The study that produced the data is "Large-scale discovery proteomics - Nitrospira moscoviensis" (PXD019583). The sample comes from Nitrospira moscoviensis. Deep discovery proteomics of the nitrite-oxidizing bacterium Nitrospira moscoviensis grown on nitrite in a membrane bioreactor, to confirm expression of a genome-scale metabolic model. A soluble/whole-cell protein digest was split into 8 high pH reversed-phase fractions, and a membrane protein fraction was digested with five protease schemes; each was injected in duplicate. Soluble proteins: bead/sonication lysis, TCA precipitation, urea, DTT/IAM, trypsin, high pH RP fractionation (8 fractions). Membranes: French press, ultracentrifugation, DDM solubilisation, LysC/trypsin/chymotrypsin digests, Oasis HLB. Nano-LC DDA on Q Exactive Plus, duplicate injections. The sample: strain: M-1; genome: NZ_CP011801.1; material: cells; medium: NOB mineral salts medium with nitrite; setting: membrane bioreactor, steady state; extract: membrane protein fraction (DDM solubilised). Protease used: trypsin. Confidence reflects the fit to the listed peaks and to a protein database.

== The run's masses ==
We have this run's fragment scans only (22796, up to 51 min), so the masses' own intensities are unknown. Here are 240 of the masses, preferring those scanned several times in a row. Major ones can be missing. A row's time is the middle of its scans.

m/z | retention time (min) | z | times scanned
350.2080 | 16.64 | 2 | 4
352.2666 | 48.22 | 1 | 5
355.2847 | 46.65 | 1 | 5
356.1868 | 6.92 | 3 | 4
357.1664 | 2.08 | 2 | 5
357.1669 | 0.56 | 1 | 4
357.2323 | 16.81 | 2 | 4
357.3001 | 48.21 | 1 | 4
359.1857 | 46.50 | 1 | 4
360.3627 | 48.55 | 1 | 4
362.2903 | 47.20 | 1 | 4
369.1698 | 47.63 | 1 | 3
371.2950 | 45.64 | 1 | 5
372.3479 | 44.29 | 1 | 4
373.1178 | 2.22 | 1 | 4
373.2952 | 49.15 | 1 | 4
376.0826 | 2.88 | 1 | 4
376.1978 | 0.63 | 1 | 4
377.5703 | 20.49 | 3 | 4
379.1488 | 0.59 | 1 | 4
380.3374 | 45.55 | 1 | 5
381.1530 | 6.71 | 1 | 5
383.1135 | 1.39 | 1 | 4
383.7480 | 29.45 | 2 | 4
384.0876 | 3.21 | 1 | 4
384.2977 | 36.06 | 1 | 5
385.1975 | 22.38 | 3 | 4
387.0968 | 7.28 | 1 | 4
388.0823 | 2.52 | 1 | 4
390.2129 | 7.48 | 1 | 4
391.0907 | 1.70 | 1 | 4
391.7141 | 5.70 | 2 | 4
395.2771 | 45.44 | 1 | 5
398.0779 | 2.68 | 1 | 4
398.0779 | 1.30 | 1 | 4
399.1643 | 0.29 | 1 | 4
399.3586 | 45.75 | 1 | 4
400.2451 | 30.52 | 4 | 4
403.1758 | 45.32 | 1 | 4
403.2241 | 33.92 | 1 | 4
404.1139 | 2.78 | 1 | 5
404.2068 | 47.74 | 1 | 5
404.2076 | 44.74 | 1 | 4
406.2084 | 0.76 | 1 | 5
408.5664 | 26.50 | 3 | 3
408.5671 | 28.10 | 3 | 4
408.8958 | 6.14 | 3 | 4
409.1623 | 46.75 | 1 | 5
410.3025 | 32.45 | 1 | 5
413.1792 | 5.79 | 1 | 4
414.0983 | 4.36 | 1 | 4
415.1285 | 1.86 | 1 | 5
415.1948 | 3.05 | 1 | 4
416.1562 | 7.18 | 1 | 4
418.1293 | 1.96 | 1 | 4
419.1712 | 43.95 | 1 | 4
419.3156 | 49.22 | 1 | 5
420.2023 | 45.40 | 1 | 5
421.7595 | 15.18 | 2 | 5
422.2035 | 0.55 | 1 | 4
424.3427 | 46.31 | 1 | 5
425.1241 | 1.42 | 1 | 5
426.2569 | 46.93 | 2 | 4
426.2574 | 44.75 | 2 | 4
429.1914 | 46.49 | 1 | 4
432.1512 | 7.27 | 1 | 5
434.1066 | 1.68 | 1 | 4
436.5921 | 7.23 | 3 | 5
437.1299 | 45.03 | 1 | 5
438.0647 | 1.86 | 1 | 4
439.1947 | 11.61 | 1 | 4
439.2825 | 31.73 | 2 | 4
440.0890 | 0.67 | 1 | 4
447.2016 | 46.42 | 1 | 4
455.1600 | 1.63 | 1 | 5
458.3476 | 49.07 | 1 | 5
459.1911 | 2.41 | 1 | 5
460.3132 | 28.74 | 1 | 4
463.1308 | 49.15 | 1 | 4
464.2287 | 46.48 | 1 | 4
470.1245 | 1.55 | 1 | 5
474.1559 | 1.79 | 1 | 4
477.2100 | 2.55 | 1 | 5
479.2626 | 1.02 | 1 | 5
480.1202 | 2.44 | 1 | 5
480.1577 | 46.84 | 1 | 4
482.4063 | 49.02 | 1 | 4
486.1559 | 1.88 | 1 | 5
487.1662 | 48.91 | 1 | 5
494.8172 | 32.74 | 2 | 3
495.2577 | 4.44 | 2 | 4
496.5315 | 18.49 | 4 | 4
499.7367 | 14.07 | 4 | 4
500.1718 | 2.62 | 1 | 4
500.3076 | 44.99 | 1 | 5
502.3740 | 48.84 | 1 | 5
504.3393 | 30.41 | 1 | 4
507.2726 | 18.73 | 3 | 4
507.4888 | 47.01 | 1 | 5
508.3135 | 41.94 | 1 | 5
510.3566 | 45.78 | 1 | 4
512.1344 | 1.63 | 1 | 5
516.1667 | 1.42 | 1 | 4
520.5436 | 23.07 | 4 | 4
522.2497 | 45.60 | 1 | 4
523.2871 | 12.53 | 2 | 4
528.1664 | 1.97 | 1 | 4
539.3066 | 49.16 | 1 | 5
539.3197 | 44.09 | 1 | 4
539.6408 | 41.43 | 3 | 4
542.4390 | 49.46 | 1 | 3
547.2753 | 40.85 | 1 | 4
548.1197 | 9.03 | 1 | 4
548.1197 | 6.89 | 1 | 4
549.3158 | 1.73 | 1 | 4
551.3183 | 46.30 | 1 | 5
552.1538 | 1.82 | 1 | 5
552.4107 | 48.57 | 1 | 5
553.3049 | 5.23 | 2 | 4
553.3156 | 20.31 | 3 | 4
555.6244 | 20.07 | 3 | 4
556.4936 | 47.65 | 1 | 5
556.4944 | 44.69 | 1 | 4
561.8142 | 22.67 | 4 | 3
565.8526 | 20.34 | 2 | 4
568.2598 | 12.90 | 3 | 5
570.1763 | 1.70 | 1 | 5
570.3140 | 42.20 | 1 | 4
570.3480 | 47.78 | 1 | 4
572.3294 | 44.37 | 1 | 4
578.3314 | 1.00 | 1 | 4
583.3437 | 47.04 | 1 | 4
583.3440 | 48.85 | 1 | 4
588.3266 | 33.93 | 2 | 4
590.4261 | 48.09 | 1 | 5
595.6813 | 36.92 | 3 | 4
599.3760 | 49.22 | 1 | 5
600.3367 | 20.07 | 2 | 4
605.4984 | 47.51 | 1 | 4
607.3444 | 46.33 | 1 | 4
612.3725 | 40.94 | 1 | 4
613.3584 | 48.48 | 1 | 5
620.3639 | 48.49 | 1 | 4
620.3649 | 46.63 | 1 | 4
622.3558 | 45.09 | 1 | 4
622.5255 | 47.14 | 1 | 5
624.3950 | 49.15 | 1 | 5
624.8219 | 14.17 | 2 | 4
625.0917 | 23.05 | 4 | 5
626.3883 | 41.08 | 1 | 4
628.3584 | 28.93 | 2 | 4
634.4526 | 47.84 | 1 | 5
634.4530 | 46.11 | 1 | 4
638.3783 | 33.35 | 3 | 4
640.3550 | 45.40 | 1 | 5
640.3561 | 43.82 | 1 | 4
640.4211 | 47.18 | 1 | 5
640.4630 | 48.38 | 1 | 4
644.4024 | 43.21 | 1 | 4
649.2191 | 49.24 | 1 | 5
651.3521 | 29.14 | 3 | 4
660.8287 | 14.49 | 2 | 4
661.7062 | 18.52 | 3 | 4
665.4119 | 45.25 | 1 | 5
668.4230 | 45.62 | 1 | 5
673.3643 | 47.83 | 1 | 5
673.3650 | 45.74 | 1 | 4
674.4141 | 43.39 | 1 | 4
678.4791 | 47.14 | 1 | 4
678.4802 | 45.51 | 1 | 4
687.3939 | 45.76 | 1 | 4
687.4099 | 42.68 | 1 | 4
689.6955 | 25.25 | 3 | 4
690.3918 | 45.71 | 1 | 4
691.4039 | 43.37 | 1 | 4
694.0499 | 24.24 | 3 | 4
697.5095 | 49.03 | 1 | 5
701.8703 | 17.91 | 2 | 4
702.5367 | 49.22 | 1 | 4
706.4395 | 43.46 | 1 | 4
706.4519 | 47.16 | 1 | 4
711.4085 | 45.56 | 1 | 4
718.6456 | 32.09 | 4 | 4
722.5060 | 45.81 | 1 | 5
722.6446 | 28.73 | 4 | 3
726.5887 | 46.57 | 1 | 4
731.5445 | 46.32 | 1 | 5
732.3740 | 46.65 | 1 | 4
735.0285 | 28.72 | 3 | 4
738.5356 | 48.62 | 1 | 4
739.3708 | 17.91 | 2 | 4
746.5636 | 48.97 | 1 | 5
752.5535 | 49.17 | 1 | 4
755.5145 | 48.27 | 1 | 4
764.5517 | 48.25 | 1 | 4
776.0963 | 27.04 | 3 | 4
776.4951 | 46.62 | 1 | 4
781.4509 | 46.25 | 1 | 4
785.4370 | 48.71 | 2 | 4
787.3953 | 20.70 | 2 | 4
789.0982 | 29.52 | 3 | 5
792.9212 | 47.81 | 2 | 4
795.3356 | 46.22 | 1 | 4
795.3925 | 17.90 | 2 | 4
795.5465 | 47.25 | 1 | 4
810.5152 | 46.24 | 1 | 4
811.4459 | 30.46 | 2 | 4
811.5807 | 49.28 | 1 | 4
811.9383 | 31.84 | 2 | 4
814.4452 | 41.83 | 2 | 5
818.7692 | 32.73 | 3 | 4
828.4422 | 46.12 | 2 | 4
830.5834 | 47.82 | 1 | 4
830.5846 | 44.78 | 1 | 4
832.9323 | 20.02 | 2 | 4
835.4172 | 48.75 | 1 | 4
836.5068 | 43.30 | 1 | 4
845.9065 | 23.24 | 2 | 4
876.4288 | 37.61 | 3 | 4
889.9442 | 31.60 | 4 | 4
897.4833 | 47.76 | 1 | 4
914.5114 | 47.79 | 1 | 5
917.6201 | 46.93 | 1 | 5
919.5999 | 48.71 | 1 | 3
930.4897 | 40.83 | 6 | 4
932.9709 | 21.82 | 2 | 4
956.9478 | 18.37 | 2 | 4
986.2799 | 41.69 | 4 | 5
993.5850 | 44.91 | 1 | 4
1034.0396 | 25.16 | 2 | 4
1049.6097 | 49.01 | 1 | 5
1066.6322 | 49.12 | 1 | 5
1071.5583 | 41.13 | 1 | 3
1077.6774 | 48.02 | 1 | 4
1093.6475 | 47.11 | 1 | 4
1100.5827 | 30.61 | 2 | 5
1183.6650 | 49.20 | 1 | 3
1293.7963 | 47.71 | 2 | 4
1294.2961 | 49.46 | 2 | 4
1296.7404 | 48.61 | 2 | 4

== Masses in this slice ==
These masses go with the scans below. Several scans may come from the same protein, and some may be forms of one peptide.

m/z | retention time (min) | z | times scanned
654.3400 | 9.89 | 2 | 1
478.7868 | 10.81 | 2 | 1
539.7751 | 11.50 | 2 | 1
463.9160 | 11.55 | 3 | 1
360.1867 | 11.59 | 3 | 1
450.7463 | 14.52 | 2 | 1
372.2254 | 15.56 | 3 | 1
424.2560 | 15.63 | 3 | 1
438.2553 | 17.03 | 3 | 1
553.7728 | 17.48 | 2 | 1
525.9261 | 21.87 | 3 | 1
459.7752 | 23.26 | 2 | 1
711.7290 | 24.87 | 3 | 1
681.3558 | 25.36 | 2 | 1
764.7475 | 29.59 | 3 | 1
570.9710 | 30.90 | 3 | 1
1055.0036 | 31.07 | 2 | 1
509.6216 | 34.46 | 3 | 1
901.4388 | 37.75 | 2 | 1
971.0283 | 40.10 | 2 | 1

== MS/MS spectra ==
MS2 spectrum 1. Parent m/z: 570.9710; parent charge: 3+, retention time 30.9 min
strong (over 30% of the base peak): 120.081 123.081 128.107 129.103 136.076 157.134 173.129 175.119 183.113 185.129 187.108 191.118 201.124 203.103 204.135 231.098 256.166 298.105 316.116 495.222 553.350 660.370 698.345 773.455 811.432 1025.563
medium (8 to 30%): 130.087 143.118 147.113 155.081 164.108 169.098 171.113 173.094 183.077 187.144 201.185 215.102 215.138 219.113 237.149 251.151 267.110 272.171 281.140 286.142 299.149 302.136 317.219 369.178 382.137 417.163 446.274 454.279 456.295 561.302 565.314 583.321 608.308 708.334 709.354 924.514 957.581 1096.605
Fragment assignments:
  147.11 y1
  204.14 y2
  317.22 y3
  454.28 y4
  583.32 y5
  698.35 y6
  811.43 y7
  924.51 y8
  1025.56 y9
  1096.61 y10
  201.12 b2
  129.10 y1-H2O
  130.09 y1-NH3
  187.11 y2-NH3
  565.31 y5-H2O
  183.11 b2-H2O
  173.13 a2
  286.14 int. ADV
  298.11 int. EAD-H2O
  302.14 int. TEA
  316.12 int. EAD
  382.14 int. DEH
  417.16 int. TEAD
  495.22 int. LDEH
Top candidate: VTEADVATILDEHIGK (99%)

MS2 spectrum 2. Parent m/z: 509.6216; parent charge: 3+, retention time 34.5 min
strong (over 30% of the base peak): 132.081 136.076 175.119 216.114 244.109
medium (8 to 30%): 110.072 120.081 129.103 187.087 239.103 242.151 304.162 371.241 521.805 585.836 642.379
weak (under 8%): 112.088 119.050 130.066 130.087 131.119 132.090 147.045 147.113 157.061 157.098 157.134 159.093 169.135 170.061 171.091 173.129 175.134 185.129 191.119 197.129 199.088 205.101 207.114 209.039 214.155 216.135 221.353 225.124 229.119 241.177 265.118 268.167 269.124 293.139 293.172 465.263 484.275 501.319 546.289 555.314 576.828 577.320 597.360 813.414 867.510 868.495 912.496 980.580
Fragment assignments:
  175.12 y1
  304.16 y2
  546.29 y4
  465.26 y7++
  521.81 y8++
  585.84 y9++
  642.38 y10++
  244.11 b2
  912.50 y7-NH3
  576.83 y9-H2O++
  577.32 y9-NH3++
  216.11 a2
  112.09 immonium R-NH3
  159.09 immonium W
Top candidate: GWIQLVQRLEER (99%)

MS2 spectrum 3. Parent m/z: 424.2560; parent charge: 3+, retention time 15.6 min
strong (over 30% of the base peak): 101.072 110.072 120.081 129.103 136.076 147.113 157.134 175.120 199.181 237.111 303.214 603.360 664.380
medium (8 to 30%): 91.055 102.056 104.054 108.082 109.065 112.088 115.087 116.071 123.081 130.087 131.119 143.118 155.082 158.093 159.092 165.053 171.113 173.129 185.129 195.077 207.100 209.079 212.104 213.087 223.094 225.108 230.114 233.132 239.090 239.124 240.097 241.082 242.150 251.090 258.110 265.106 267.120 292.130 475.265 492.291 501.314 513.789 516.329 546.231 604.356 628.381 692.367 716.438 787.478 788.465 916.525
Fragment assignments:
  147.11 y1
  303.21 y2
  516.33 y4
  603.36 y5
  716.44 y6
  787.48 y7
  916.53 y8
  129.10 y1-H2O
  130.09 y1-NH3
  513.79 y9-H2O++
  199.18 a2
  101.07 immonium Q
  102.06 immonium E
  112.09 immonium R-NH3
Top candidate: IIQEALSNVRK (99%)

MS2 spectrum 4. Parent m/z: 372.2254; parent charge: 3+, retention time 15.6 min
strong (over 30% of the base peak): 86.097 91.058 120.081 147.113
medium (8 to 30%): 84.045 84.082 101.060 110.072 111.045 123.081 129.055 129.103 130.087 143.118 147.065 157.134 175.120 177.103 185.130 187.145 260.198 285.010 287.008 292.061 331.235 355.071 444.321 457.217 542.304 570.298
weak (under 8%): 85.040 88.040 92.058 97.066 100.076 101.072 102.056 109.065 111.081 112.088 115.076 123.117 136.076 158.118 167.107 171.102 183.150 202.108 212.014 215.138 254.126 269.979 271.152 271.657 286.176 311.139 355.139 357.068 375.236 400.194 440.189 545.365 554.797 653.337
Fragment assignments:
  147.11 y1
  260.20 y2
  331.24 y3
  444.32 y4
  545.37 y5
  271.15 b2
  400.19 b3
  457.22 b4
  570.30 b5
  129.10 y1-H2O
  130.09 y1-NH3
  254.13 b2-NH3
  440.19 b4-NH3
  653.34 b6-H2O
  542.30 a5
  286.18 int. TLA
  84.05 immonium E-H2O
  84.08 immonium K-NH3
  86.10 immonium L/I
  102.06 immonium E
  112.09 immonium R-NH3
Top candidate: NREGLTLALK (99%)

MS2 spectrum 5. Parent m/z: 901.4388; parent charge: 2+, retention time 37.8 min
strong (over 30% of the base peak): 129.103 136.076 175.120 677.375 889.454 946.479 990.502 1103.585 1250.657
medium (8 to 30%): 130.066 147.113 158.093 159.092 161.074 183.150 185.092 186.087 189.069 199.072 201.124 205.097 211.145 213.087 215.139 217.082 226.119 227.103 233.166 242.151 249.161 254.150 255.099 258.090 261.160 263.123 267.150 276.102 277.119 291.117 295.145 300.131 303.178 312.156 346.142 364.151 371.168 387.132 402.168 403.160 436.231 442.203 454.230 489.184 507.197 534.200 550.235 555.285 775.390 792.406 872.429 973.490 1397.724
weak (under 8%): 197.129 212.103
Fragment assignments:
  175.12 y1
  436.23 y3
  677.38 y5
  792.41 y6
  889.45 y7
  990.50 y8
  1103.59 y9
  1250.66 y10
  1397.72 y11
  189.07 b2
  276.10 b3
  158.09 y1-NH3
  872.43 y7-NH3
  258.09 b3-H2O
  387.13 b4-H2O
  534.20 b5-H2O
  161.07 a2
  185.09 int. PD-CO
  197.13 int. IT-H2O
  199.07 int. SE-H2O
  213.09 int. PD
  215.14 int. IT
  217.08 int. SE
  233.17 int. FI-CO
  242.15 int. LQ
  261.16 int. FI
  267.15 int. FF-CO
  277.12 int. EF
  295.15 int. FF
  346.14 int. SEF-H2O
  364.15 int. SEF
  454.23 int. PDLQ
Top candidate: GMSEFFITPDLQFNR (99%)

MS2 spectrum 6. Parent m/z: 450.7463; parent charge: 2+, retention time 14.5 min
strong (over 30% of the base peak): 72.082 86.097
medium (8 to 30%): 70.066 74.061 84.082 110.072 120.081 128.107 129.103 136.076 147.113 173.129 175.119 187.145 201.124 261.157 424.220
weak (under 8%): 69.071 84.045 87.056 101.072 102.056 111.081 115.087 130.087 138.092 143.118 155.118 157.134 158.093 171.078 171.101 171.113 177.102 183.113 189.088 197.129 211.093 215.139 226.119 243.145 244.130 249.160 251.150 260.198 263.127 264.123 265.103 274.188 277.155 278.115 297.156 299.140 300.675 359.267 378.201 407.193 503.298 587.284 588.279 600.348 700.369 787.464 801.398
Fragment assignments:
  147.11 y1
  261.16 y2
  424.22 y3
  587.28 y4
  700.37 y5
  201.12 b2
  129.10 y1-H2O
  130.09 y1-NH3
  243.15 y2-H2O
  244.13 y2-NH3
  407.19 y3-NH3
  183.11 b2-H2O
  173.13 a2
  187.15 int. TL-CO
  197.13 int. TL-H2O
  215.14 int. TL
  249.16 int. LY-CO
  277.16 int. LY
  278.12 int. YN
  378.20 int. TLY
  72.08 immonium V
  74.06 immonium T
  84.08 immonium K-NH3
  86.10 immonium L/I
  87.06 immonium N
  136.08 immonium Y
Top candidate: VTLYYNK (99%)

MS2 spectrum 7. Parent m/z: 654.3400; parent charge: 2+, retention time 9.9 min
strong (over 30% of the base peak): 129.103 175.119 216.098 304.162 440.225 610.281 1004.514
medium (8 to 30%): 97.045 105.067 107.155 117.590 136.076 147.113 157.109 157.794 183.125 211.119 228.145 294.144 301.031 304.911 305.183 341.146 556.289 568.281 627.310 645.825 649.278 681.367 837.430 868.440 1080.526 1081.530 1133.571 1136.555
Fragment assignments:
  175.12 y1
  304.16 y2
  627.31 y5
  868.44 y7
  1080.53 y9
  228.15 b2
  440.23 b4
  568.28 b5
  681.37 b6
  1004.51 b9
  1133.57 b10
  157.11 y1-H2O
  610.28 y5-NH3
  211.12 b2-NH3
  645.83 parent-NH3++
  341.15 int. PDQ
  1081.53 y9 isotope
Top candidate: RAPDQIPPEER (99%)

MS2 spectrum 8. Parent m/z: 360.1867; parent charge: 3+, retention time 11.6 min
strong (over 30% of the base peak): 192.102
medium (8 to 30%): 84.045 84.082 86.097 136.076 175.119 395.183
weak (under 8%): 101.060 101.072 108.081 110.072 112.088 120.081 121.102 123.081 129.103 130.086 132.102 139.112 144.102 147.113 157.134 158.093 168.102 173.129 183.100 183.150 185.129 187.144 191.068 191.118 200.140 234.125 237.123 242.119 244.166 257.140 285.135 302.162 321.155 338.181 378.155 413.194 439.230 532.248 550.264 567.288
Fragment assignments:
  175.12 y1
  338.18 y2
  439.23 y3
  567.29 y4
  285.14 b2
  413.19 b3
  158.09 y1-NH3
  321.16 y2-NH3
  550.26 y4-NH3
  395.18 b3-H2O
  257.14 a2
  84.05 immonium Q-NH3
  101.07 immonium Q
  110.07 immonium H
  112.09 immonium R-NH3
  120.08 immonium F
  136.08 immonium Y
Top candidate: HFQVQTYR (99%)

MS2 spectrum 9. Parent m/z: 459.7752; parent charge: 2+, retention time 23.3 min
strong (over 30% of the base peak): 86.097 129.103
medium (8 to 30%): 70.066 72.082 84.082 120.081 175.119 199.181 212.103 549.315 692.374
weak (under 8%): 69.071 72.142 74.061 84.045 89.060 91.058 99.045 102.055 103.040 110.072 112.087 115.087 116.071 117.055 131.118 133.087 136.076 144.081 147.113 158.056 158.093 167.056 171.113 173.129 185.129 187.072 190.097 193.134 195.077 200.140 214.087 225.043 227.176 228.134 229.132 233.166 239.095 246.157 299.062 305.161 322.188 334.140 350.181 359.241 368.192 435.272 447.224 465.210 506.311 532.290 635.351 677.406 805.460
Fragment assignments:
  175.12 y1
  246.16 y2
  359.24 y3
  506.31 y4
  635.35 y5
  692.37 y6
  805.46 y7
  227.18 b2
  158.09 y1-NH3
  229.13 y2-NH3
  199.18 a2
  171.11 int. LG
  185.13 int. IA
  187.07 int. GE
  334.14 int. GEF
  447.22 int. LGEF
  84.05 immonium E-H2O
  86.10 immonium L/I
  102.06 immonium E
  112.09 immonium R-NH3
  120.08 immonium F
Top candidate: LLGEFIAR (99%)

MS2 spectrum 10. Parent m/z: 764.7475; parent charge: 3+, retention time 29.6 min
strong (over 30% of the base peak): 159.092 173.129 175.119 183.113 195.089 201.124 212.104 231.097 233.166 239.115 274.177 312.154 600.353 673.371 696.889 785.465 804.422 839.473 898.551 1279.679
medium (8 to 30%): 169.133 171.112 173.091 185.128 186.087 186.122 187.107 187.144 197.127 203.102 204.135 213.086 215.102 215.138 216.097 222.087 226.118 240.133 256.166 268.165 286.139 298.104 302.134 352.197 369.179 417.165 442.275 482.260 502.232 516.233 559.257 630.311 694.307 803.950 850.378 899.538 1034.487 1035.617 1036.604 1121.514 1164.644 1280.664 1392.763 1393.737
Relative to scan 1, the neutral mass is about 581.33 Da heavier. Shared peaks include scan 1's b2. Moved by the same mass: that scan's y2 to 785.47 (y8 here), y3 to 898.55 (y9 here), y4 to 1035.62 (y10 here), y5 to 1164.64 (y11 here), y6 to 1279.68 (y12 here).
Fragment assignments:
  175.12 y1
  442.28 y4
  600.35 y6
  785.47 y8
  898.55 y9
  1035.62 y10
  1164.64 y11
  1279.68 y12
  1392.76 y13
  696.89 y13++
  803.95 y15++
  839.47 y16++
  201.12 b2
  516.23 b5
  183.11 b2-H2O
  312.15 b3-H2O
  173.13 a2
  268.17 int. PVA
  286.14 int. ADV
  302.13 int. TEA
  417.17 int. TEAD
Top candidate: VTEADVATILDEHIGKGTPVAR (99%)

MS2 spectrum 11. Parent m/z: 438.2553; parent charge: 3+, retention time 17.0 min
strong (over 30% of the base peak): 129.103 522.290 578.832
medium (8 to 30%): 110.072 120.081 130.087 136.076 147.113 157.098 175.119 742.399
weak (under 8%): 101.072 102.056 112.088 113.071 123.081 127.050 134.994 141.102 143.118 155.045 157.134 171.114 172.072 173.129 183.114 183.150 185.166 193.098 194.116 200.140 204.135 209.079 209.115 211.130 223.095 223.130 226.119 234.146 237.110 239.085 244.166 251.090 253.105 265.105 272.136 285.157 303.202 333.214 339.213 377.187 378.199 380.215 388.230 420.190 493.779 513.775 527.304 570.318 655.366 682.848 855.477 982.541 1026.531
Fragment assignments:
  175.12 y1
  388.23 y3
  380.22 y6++
  493.78 y8++
  522.29 y9++
  578.83 y10++
  157.10 b2
  272.14 y2-NH3
  527.30 y4-NH3
  655.37 y5-NH3
  742.40 y6-NH3
  855.48 y7-NH3
  513.78 y9-NH3++
  570.32 y10-NH3++
  129.10 a2
  143.12 int. LG-CO
  171.11 int. LG
  172.07 int. GN
  285.16 int. LGN
  101.07 immonium Q
  112.09 immonium R-NH3
Top candidate: GVLGNLSQRVNR (99%)

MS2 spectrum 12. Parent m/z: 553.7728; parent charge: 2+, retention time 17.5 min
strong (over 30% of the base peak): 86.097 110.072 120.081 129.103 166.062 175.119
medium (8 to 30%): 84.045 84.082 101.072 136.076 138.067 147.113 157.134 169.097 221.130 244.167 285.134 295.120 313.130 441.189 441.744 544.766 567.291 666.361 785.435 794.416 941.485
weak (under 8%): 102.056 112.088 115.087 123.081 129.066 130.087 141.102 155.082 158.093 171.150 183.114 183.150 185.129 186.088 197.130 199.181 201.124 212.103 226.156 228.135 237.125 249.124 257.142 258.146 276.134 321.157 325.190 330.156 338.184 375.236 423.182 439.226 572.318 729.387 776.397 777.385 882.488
Against scan 8, this peptide measures about 27.99 Da heavier. The peaks in common include scan 8's y1, y2, y3 and y4. Moved by the same mass: that scan's b2 to 313.13, b3 to 441.19.
Fragment assignments:
  175.12 y1
  338.18 y2
  439.23 y3
  567.29 y4
  666.36 y5
  794.42 y6
  941.49 y7
  166.06 b1
  313.13 b2
  441.19 b3
  158.09 y1-NH3
  321.16 y2-NH3
  776.40 y6-H2O
  777.39 y6-NH3
  295.12 b2-H2O
  423.18 b3-H2O
  138.07 a1
  285.13 a2
  544.77 parent-H2O++
  228.14 int. QV
  276.13 int. FQ
  84.05 immonium Q-NH3
  101.07 immonium Q
  110.07 immonium H
  112.09 immonium R-NH3
  120.08 immonium F
  136.08 immonium Y
Top candidate: [Formyl]-HFQVQTYR (90%)

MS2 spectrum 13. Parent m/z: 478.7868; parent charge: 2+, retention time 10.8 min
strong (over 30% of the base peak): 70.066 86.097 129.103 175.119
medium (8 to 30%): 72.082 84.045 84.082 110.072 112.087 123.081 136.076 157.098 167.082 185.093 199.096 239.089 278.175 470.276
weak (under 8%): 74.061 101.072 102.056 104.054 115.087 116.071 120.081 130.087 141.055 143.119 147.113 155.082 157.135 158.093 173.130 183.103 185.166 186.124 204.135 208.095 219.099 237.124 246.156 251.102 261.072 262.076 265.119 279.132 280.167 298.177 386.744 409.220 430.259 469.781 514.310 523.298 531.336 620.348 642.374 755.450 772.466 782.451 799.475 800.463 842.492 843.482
Fragment assignments:
  175.12 y1
  531.34 y4
  386.74 y6++
  430.26 y7++
  185.09 b2
  298.18 b3
  782.45 b7
  158.09 y1-NH3
  514.31 y4-NH3
  642.37 y5-NH3
  755.45 y6-NH3
  842.49 y7-NH3
  167.08 b2-H2O
  280.17 b3-H2O
  157.10 a2
  469.78 parent-H2O++
  470.28 parent-NH3++
  70.07 immonium P
  84.05 immonium Q-NH3
  86.10 immonium L/I
  101.07 immonium Q
  112.09 immonium R-NH3
Top candidate: PSLQSLRR (99%)

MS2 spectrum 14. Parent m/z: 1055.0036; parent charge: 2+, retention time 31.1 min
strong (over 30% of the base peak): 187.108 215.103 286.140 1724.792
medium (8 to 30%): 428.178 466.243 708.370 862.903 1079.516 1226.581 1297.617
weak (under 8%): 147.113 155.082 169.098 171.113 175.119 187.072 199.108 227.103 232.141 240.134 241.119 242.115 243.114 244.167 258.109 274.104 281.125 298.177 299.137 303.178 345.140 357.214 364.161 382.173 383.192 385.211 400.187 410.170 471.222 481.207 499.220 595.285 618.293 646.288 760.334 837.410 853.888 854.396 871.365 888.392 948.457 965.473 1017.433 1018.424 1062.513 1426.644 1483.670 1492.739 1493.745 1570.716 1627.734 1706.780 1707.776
Fragment assignments:
  175.12 y1
  232.14 y2
  303.18 y3
  466.24 y4
  595.29 y5
  708.37 y6
  837.41 y7
  965.47 y8
  1079.52 y9
  1226.58 y10
  1297.62 y11
  1570.72 y14
  1627.73 y15
  1724.79 y16
  862.90 y16++
  215.10 b2
  286.14 b3
  385.21 b4
  1706.78 y16-H2O
  1707.78 y16-NH3
  853.89 y16-H2O++
  187.11 a2
  357.21 a4
  155.08 int. PG
  171.11 int. VA
  187.07 int. GE
  242.12 int. PGS
  258.11 int. QE
  274.10 int. SGE
  299.14 int. PGSG
  345.14 int. SGEA
  428.18 int. PGSGE
  854.40 y16-H2O++ isotope
Top candidate: DVAVPGSGEAFNQELEYAGR (99%)

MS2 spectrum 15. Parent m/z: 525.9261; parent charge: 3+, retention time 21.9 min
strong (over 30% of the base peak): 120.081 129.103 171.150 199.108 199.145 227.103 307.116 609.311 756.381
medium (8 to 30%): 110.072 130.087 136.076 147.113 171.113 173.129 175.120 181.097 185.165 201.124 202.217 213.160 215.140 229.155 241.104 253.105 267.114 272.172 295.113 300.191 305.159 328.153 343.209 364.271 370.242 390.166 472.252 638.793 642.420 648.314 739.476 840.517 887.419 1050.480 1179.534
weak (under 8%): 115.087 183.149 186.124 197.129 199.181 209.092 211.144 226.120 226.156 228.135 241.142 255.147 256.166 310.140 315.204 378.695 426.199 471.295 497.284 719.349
Fragment assignments:
  175.12 y1
  272.17 y2
  343.21 y3
  472.25 y4
  609.31 y5
  305.16 y5++
  756.38 y6
  378.70 y6++
  887.42 y7
  1050.48 y8
  1179.53 y9
  638.79 y10++
  426.20 y10+++
  199.15 b2
  300.19 b3
  255.15 y2-NH3
  171.15 a2
  171.11 int. TP-CO
  173.13 int. VT-CO
  181.10 int. TP-H2O
  199.11 int. TP
  201.12 int. VT
  209.09 int. PE-H2O
  227.10 int. PE
  295.11 int. YM
  310.14 int. TPE-H2O
  328.15 int. TPE
  390.17 int. PEY
  110.07 immonium H
  120.08 immonium F
  136.08 immonium Y
Top candidate: VVTPEYMFHEAPR (99%)

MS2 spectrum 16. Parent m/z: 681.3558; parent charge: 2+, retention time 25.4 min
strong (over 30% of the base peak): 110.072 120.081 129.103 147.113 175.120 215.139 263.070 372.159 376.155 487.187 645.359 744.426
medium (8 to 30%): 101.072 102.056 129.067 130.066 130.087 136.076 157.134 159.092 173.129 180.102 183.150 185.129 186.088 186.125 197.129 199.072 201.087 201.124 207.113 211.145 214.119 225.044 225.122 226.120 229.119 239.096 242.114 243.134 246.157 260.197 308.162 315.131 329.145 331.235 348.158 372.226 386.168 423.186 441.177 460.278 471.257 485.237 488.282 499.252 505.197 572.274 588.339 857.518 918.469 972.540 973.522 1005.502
Fragment assignments:
  147.11 y1
  260.20 y2
  331.24 y3
  460.28 y4
  588.34 y6
  645.36 y7
  744.43 y8
  857.52 y9
  972.54 y10
  243.13 b2
  505.20 b4
  129.10 y1-H2O
  130.09 y1-NH3
  225.12 b2-H2O
  372.16 b3-H2O
  487.19 b4-H2O
  102.06 a1
  215.14 a2
  101.07 int. GA-CO
  129.07 int. GA
  157.13 int. AL-CO
  185.13 int. AL
  186.09 int. GGA
  201.09 int. AE
  201.12 int. DI-CO
  214.12 int. VGG
  229.12 int. DI
  263.07 int. M[Oxidation]D
  315.13 int. GGAE
  329.15 int. GAEA
  376.16 int. LM[Oxidation]D
Top candidate: ELM[Oxidation]DIVGGAEALK (99%)

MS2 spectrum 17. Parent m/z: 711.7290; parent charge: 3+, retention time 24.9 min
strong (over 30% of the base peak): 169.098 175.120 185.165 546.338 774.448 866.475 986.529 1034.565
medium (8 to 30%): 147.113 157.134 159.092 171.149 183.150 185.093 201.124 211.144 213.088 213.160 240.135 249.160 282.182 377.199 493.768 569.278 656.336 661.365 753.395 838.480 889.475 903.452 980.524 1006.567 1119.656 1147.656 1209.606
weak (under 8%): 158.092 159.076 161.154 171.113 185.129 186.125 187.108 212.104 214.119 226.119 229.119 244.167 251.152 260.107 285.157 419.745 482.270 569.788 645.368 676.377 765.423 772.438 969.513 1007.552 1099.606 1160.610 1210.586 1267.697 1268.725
Fragment assignments:
  175.12 y1
  546.34 y5
  661.37 y6
  774.45 y7
  889.48 y8
  986.53 y9
  493.77 y9++
  1099.61 y10
  1267.70 y12
  185.13 b2
  656.34 b6
  753.40 b7
  377.20 b7++
  866.48 b8
  482.27 b9++
  1034.57 b10
  1147.66 b11
  158.09 y1-NH3
  157.13 a2
  838.48 a8
  1006.57 a10
  1119.66 a11
  169.10 int. PA
  183.15 int. PL-CO
  185.09 int. PD-CO
  186.13 int. GK
  201.12 int. LD-CO
  211.14 int. PL
  213.09 int. PD
  229.12 int. LD
  282.18 int. LPA
Top candidate: ALDRAEPLPALPDLDSGKVR (99%)

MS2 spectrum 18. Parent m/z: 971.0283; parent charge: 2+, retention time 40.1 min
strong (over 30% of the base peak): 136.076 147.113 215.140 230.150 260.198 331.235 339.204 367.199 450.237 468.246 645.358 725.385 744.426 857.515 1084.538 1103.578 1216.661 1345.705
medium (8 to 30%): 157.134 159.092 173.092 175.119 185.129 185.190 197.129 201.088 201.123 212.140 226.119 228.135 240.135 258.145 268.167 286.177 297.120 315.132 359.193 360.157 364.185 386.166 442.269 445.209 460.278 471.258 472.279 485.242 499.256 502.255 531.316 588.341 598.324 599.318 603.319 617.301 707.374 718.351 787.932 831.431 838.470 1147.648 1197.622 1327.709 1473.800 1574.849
Compared with scan 16, the neutral mass is about 579.34 Da heavier. Shared peaks include that scan's y1, y2, y3, y4, y6, y7, y8 and y9. Shifted by that mass: that scan's b4 to 1084.54 (b10 here).
Fragment assignments:
  147.11 y1
  260.20 y2
  331.24 y3
  460.28 y4
  531.32 y5
  588.34 y6
  645.36 y7
  744.43 y8
  857.52 y9
  1103.58 y11
  1216.66 y12
  1345.71 y13
  1473.80 y14
  1574.85 y15
  787.93 y15++
  367.20 b4
  468.25 b5
  725.39 b7
  838.47 b8
  1084.54 b10
  1197.62 b11
  599.32 b11++
  442.27 y4-H2O
  450.24 b5-H2O
  707.37 b7-H2O
  226.12 a3
  339.20 a4
  157.13 int. AI-CO
  173.09 int. AE-CO
  185.13 int. AI
  197.13 int. IT-H2O
  201.09 int. AE
  212.14 int. TK-H2O
  215.14 int. IT
  230.15 int. TK
  240.14 int. KE-H2O
  258.15 int. KE
  268.17 int. AIT-H2O
  286.18 int. AIT
  315.13 int. GGAE
  359.19 int. TKE
  360.16 int. LMD
  472.28 int. ITKE
Top candidate: [Gln->pyro-Glu]-QAAITKELMDIVGGAEALK (99%)

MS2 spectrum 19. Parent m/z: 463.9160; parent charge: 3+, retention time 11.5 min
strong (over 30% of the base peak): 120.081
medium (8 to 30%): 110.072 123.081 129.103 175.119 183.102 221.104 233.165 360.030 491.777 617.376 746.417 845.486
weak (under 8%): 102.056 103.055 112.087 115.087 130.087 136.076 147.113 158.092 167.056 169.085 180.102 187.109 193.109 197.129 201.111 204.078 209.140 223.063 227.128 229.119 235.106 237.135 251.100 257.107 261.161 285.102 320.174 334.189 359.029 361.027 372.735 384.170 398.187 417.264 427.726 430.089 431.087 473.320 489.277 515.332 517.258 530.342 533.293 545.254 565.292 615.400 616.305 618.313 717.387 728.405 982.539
Fragment assignments:
  147.11 y1
  473.32 y4
  530.34 y5
  617.38 y6
  746.42 y7
  845.49 y8
  982.54 y9
  491.78 y9++
  565.29 y10++
  261.16 b2
  545.25 b4
  129.10 y1-H2O
  130.09 y1-NH3
  728.41 y7-H2O
  533.29 y10-CH4SO++
  233.17 a2
  517.26 a4
  209.14 int. HV-CO
  229.12 int. VE
  237.14 int. HV
  257.11 int. M[Oxidation]H-CO
  285.10 int. M[Oxidation]H
  384.17 int. M[Oxidation]HV
  398.19 int. LM[Oxidation]H
  102.06 immonium E
  110.07 immonium H
  112.09 immonium R-NH3
  120.08 immonium F
Top candidate: FLM[Oxidation]HVESGGLRK (99%)

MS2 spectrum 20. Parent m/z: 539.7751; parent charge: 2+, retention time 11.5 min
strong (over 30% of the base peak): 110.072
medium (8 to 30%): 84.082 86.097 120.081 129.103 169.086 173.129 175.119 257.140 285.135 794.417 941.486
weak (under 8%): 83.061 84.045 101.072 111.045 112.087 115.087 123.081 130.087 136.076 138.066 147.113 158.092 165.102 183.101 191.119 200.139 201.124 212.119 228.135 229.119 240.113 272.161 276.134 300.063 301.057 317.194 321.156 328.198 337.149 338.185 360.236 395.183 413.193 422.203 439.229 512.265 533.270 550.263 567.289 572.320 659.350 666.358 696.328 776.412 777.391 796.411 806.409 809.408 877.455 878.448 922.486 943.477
The same neutral mass as scan 8, in a different charge state and at about the same time. The peaks in common include that scan's b2, b3, y1, y2, y3 and y4.
Fragment assignments:
  175.12 y1
  338.19 y2
  439.23 y3
  567.29 y4
  666.36 y5
  794.42 y6
  941.49 y7
  285.14 b2
  413.19 b3
  512.27 b4
  158.09 y1-NH3
  321.16 y2-NH3
  422.20 y3-NH3
  550.26 y4-NH3
  776.41 y6-H2O
  777.39 y6-NH3
  395.18 b3-H2O
  257.14 a2
  200.14 int. QV-CO
  228.14 int. QV
  276.13 int. FQ
  84.05 immonium Q-NH3
  101.07 immonium Q
  110.07 immonium H
  112.09 immonium R-NH3
  120.08 immonium F
  136.08 immonium Y
Top candidate: HFQVQTYR (99%)

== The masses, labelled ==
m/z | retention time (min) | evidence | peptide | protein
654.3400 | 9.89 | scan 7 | RAPDQIPPEER | sdhA
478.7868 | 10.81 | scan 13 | PSLQSLRR | atpG
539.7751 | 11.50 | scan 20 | HFQVQTYR | atpG
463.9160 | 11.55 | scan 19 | FLM[Oxidation]HVESGGLRK | Lipoprotein (A0A0K2GJC6)
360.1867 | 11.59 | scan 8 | HFQVQTYR | atpG
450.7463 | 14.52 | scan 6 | VTLYYNK | atpG
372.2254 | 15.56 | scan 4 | NREGLTLALK | sdhA
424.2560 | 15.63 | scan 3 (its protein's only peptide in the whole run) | IIQEALSNVRK | Putative Histidine kinase with N-terminal NAD-binding region (A0A0K2G6J5) (rests on one peptide)
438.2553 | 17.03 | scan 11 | GVLGNLSQRVNR | atpG
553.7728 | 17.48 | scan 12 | [Formyl]-HFQVQTYR | atpG
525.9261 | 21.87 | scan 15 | VVTPEYMFHEAPR | forA
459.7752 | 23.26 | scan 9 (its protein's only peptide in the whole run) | LLGEFIAR | Cytochrome (A0A0K2GJR4) (rests on one peptide)
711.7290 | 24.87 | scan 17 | ALDRAEPLPALPDLDSGKVR | Uncharacterized protein (A0A0K2G7A8)
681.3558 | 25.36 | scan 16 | ELM[Oxidation]DIVGGAEALK | atpG
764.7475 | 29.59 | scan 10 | VTEADVATILDEHIGKGTPVAR | 2Fe-2S Ferredoxin (A0A0K2GBB0)
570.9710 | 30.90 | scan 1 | VTEADVATILDEHIGK | 2Fe-2S Ferredoxin (A0A0K2GBB0)
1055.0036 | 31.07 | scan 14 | DVAVPGSGEAFNQELEYAGR | sdhA
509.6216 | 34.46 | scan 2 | GWIQLVQRLEER | Uncharacterized protein (A0A0K2G7A8)
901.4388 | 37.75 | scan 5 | GMSEFFITPDLQFNR | Lipoprotein (A0A0K2GJC6)
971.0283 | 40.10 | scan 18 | [Gln->pyro-Glu]-QAAITKELMDIVGGAEALK | atpG

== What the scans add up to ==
- Scans 1 and 10: 2 peptides of 2Fe-2S Ferredoxin (NITMOv2_1739, A0A0K2GBB0). These scans cover residues 79-100 of its 108 residues.
- Scans 2 and 17: 2 peptides of Uncharacterized protein (NITMOv2_0316, A0A0K2G7A8). These scans cover residues 35-66 of its 125 residues.
- Scans 4, 7 and 14: 3 peptides of succinate dehydrogenase (sdhA, A0A0K2GJI6). These scans cover residues 303-313, 518-527 and 539-558 of its 636 residues.
- Scans 5 and 19: 2 peptides of Lipoprotein (NITMOv2_4581, A0A0K2GJC6). These scans cover residues 150-164 and 186-197 of its 209 residues.
- Scans 6, 8, 11, 12, 13, 16, 18 and 20: 6 peptides of ATP synthase gamma chain (atpG, A0A0K2G6Y5). These scans cover residues 2-9, 51-62, 227-234, 265-271 and 274-292 of its 292 residues.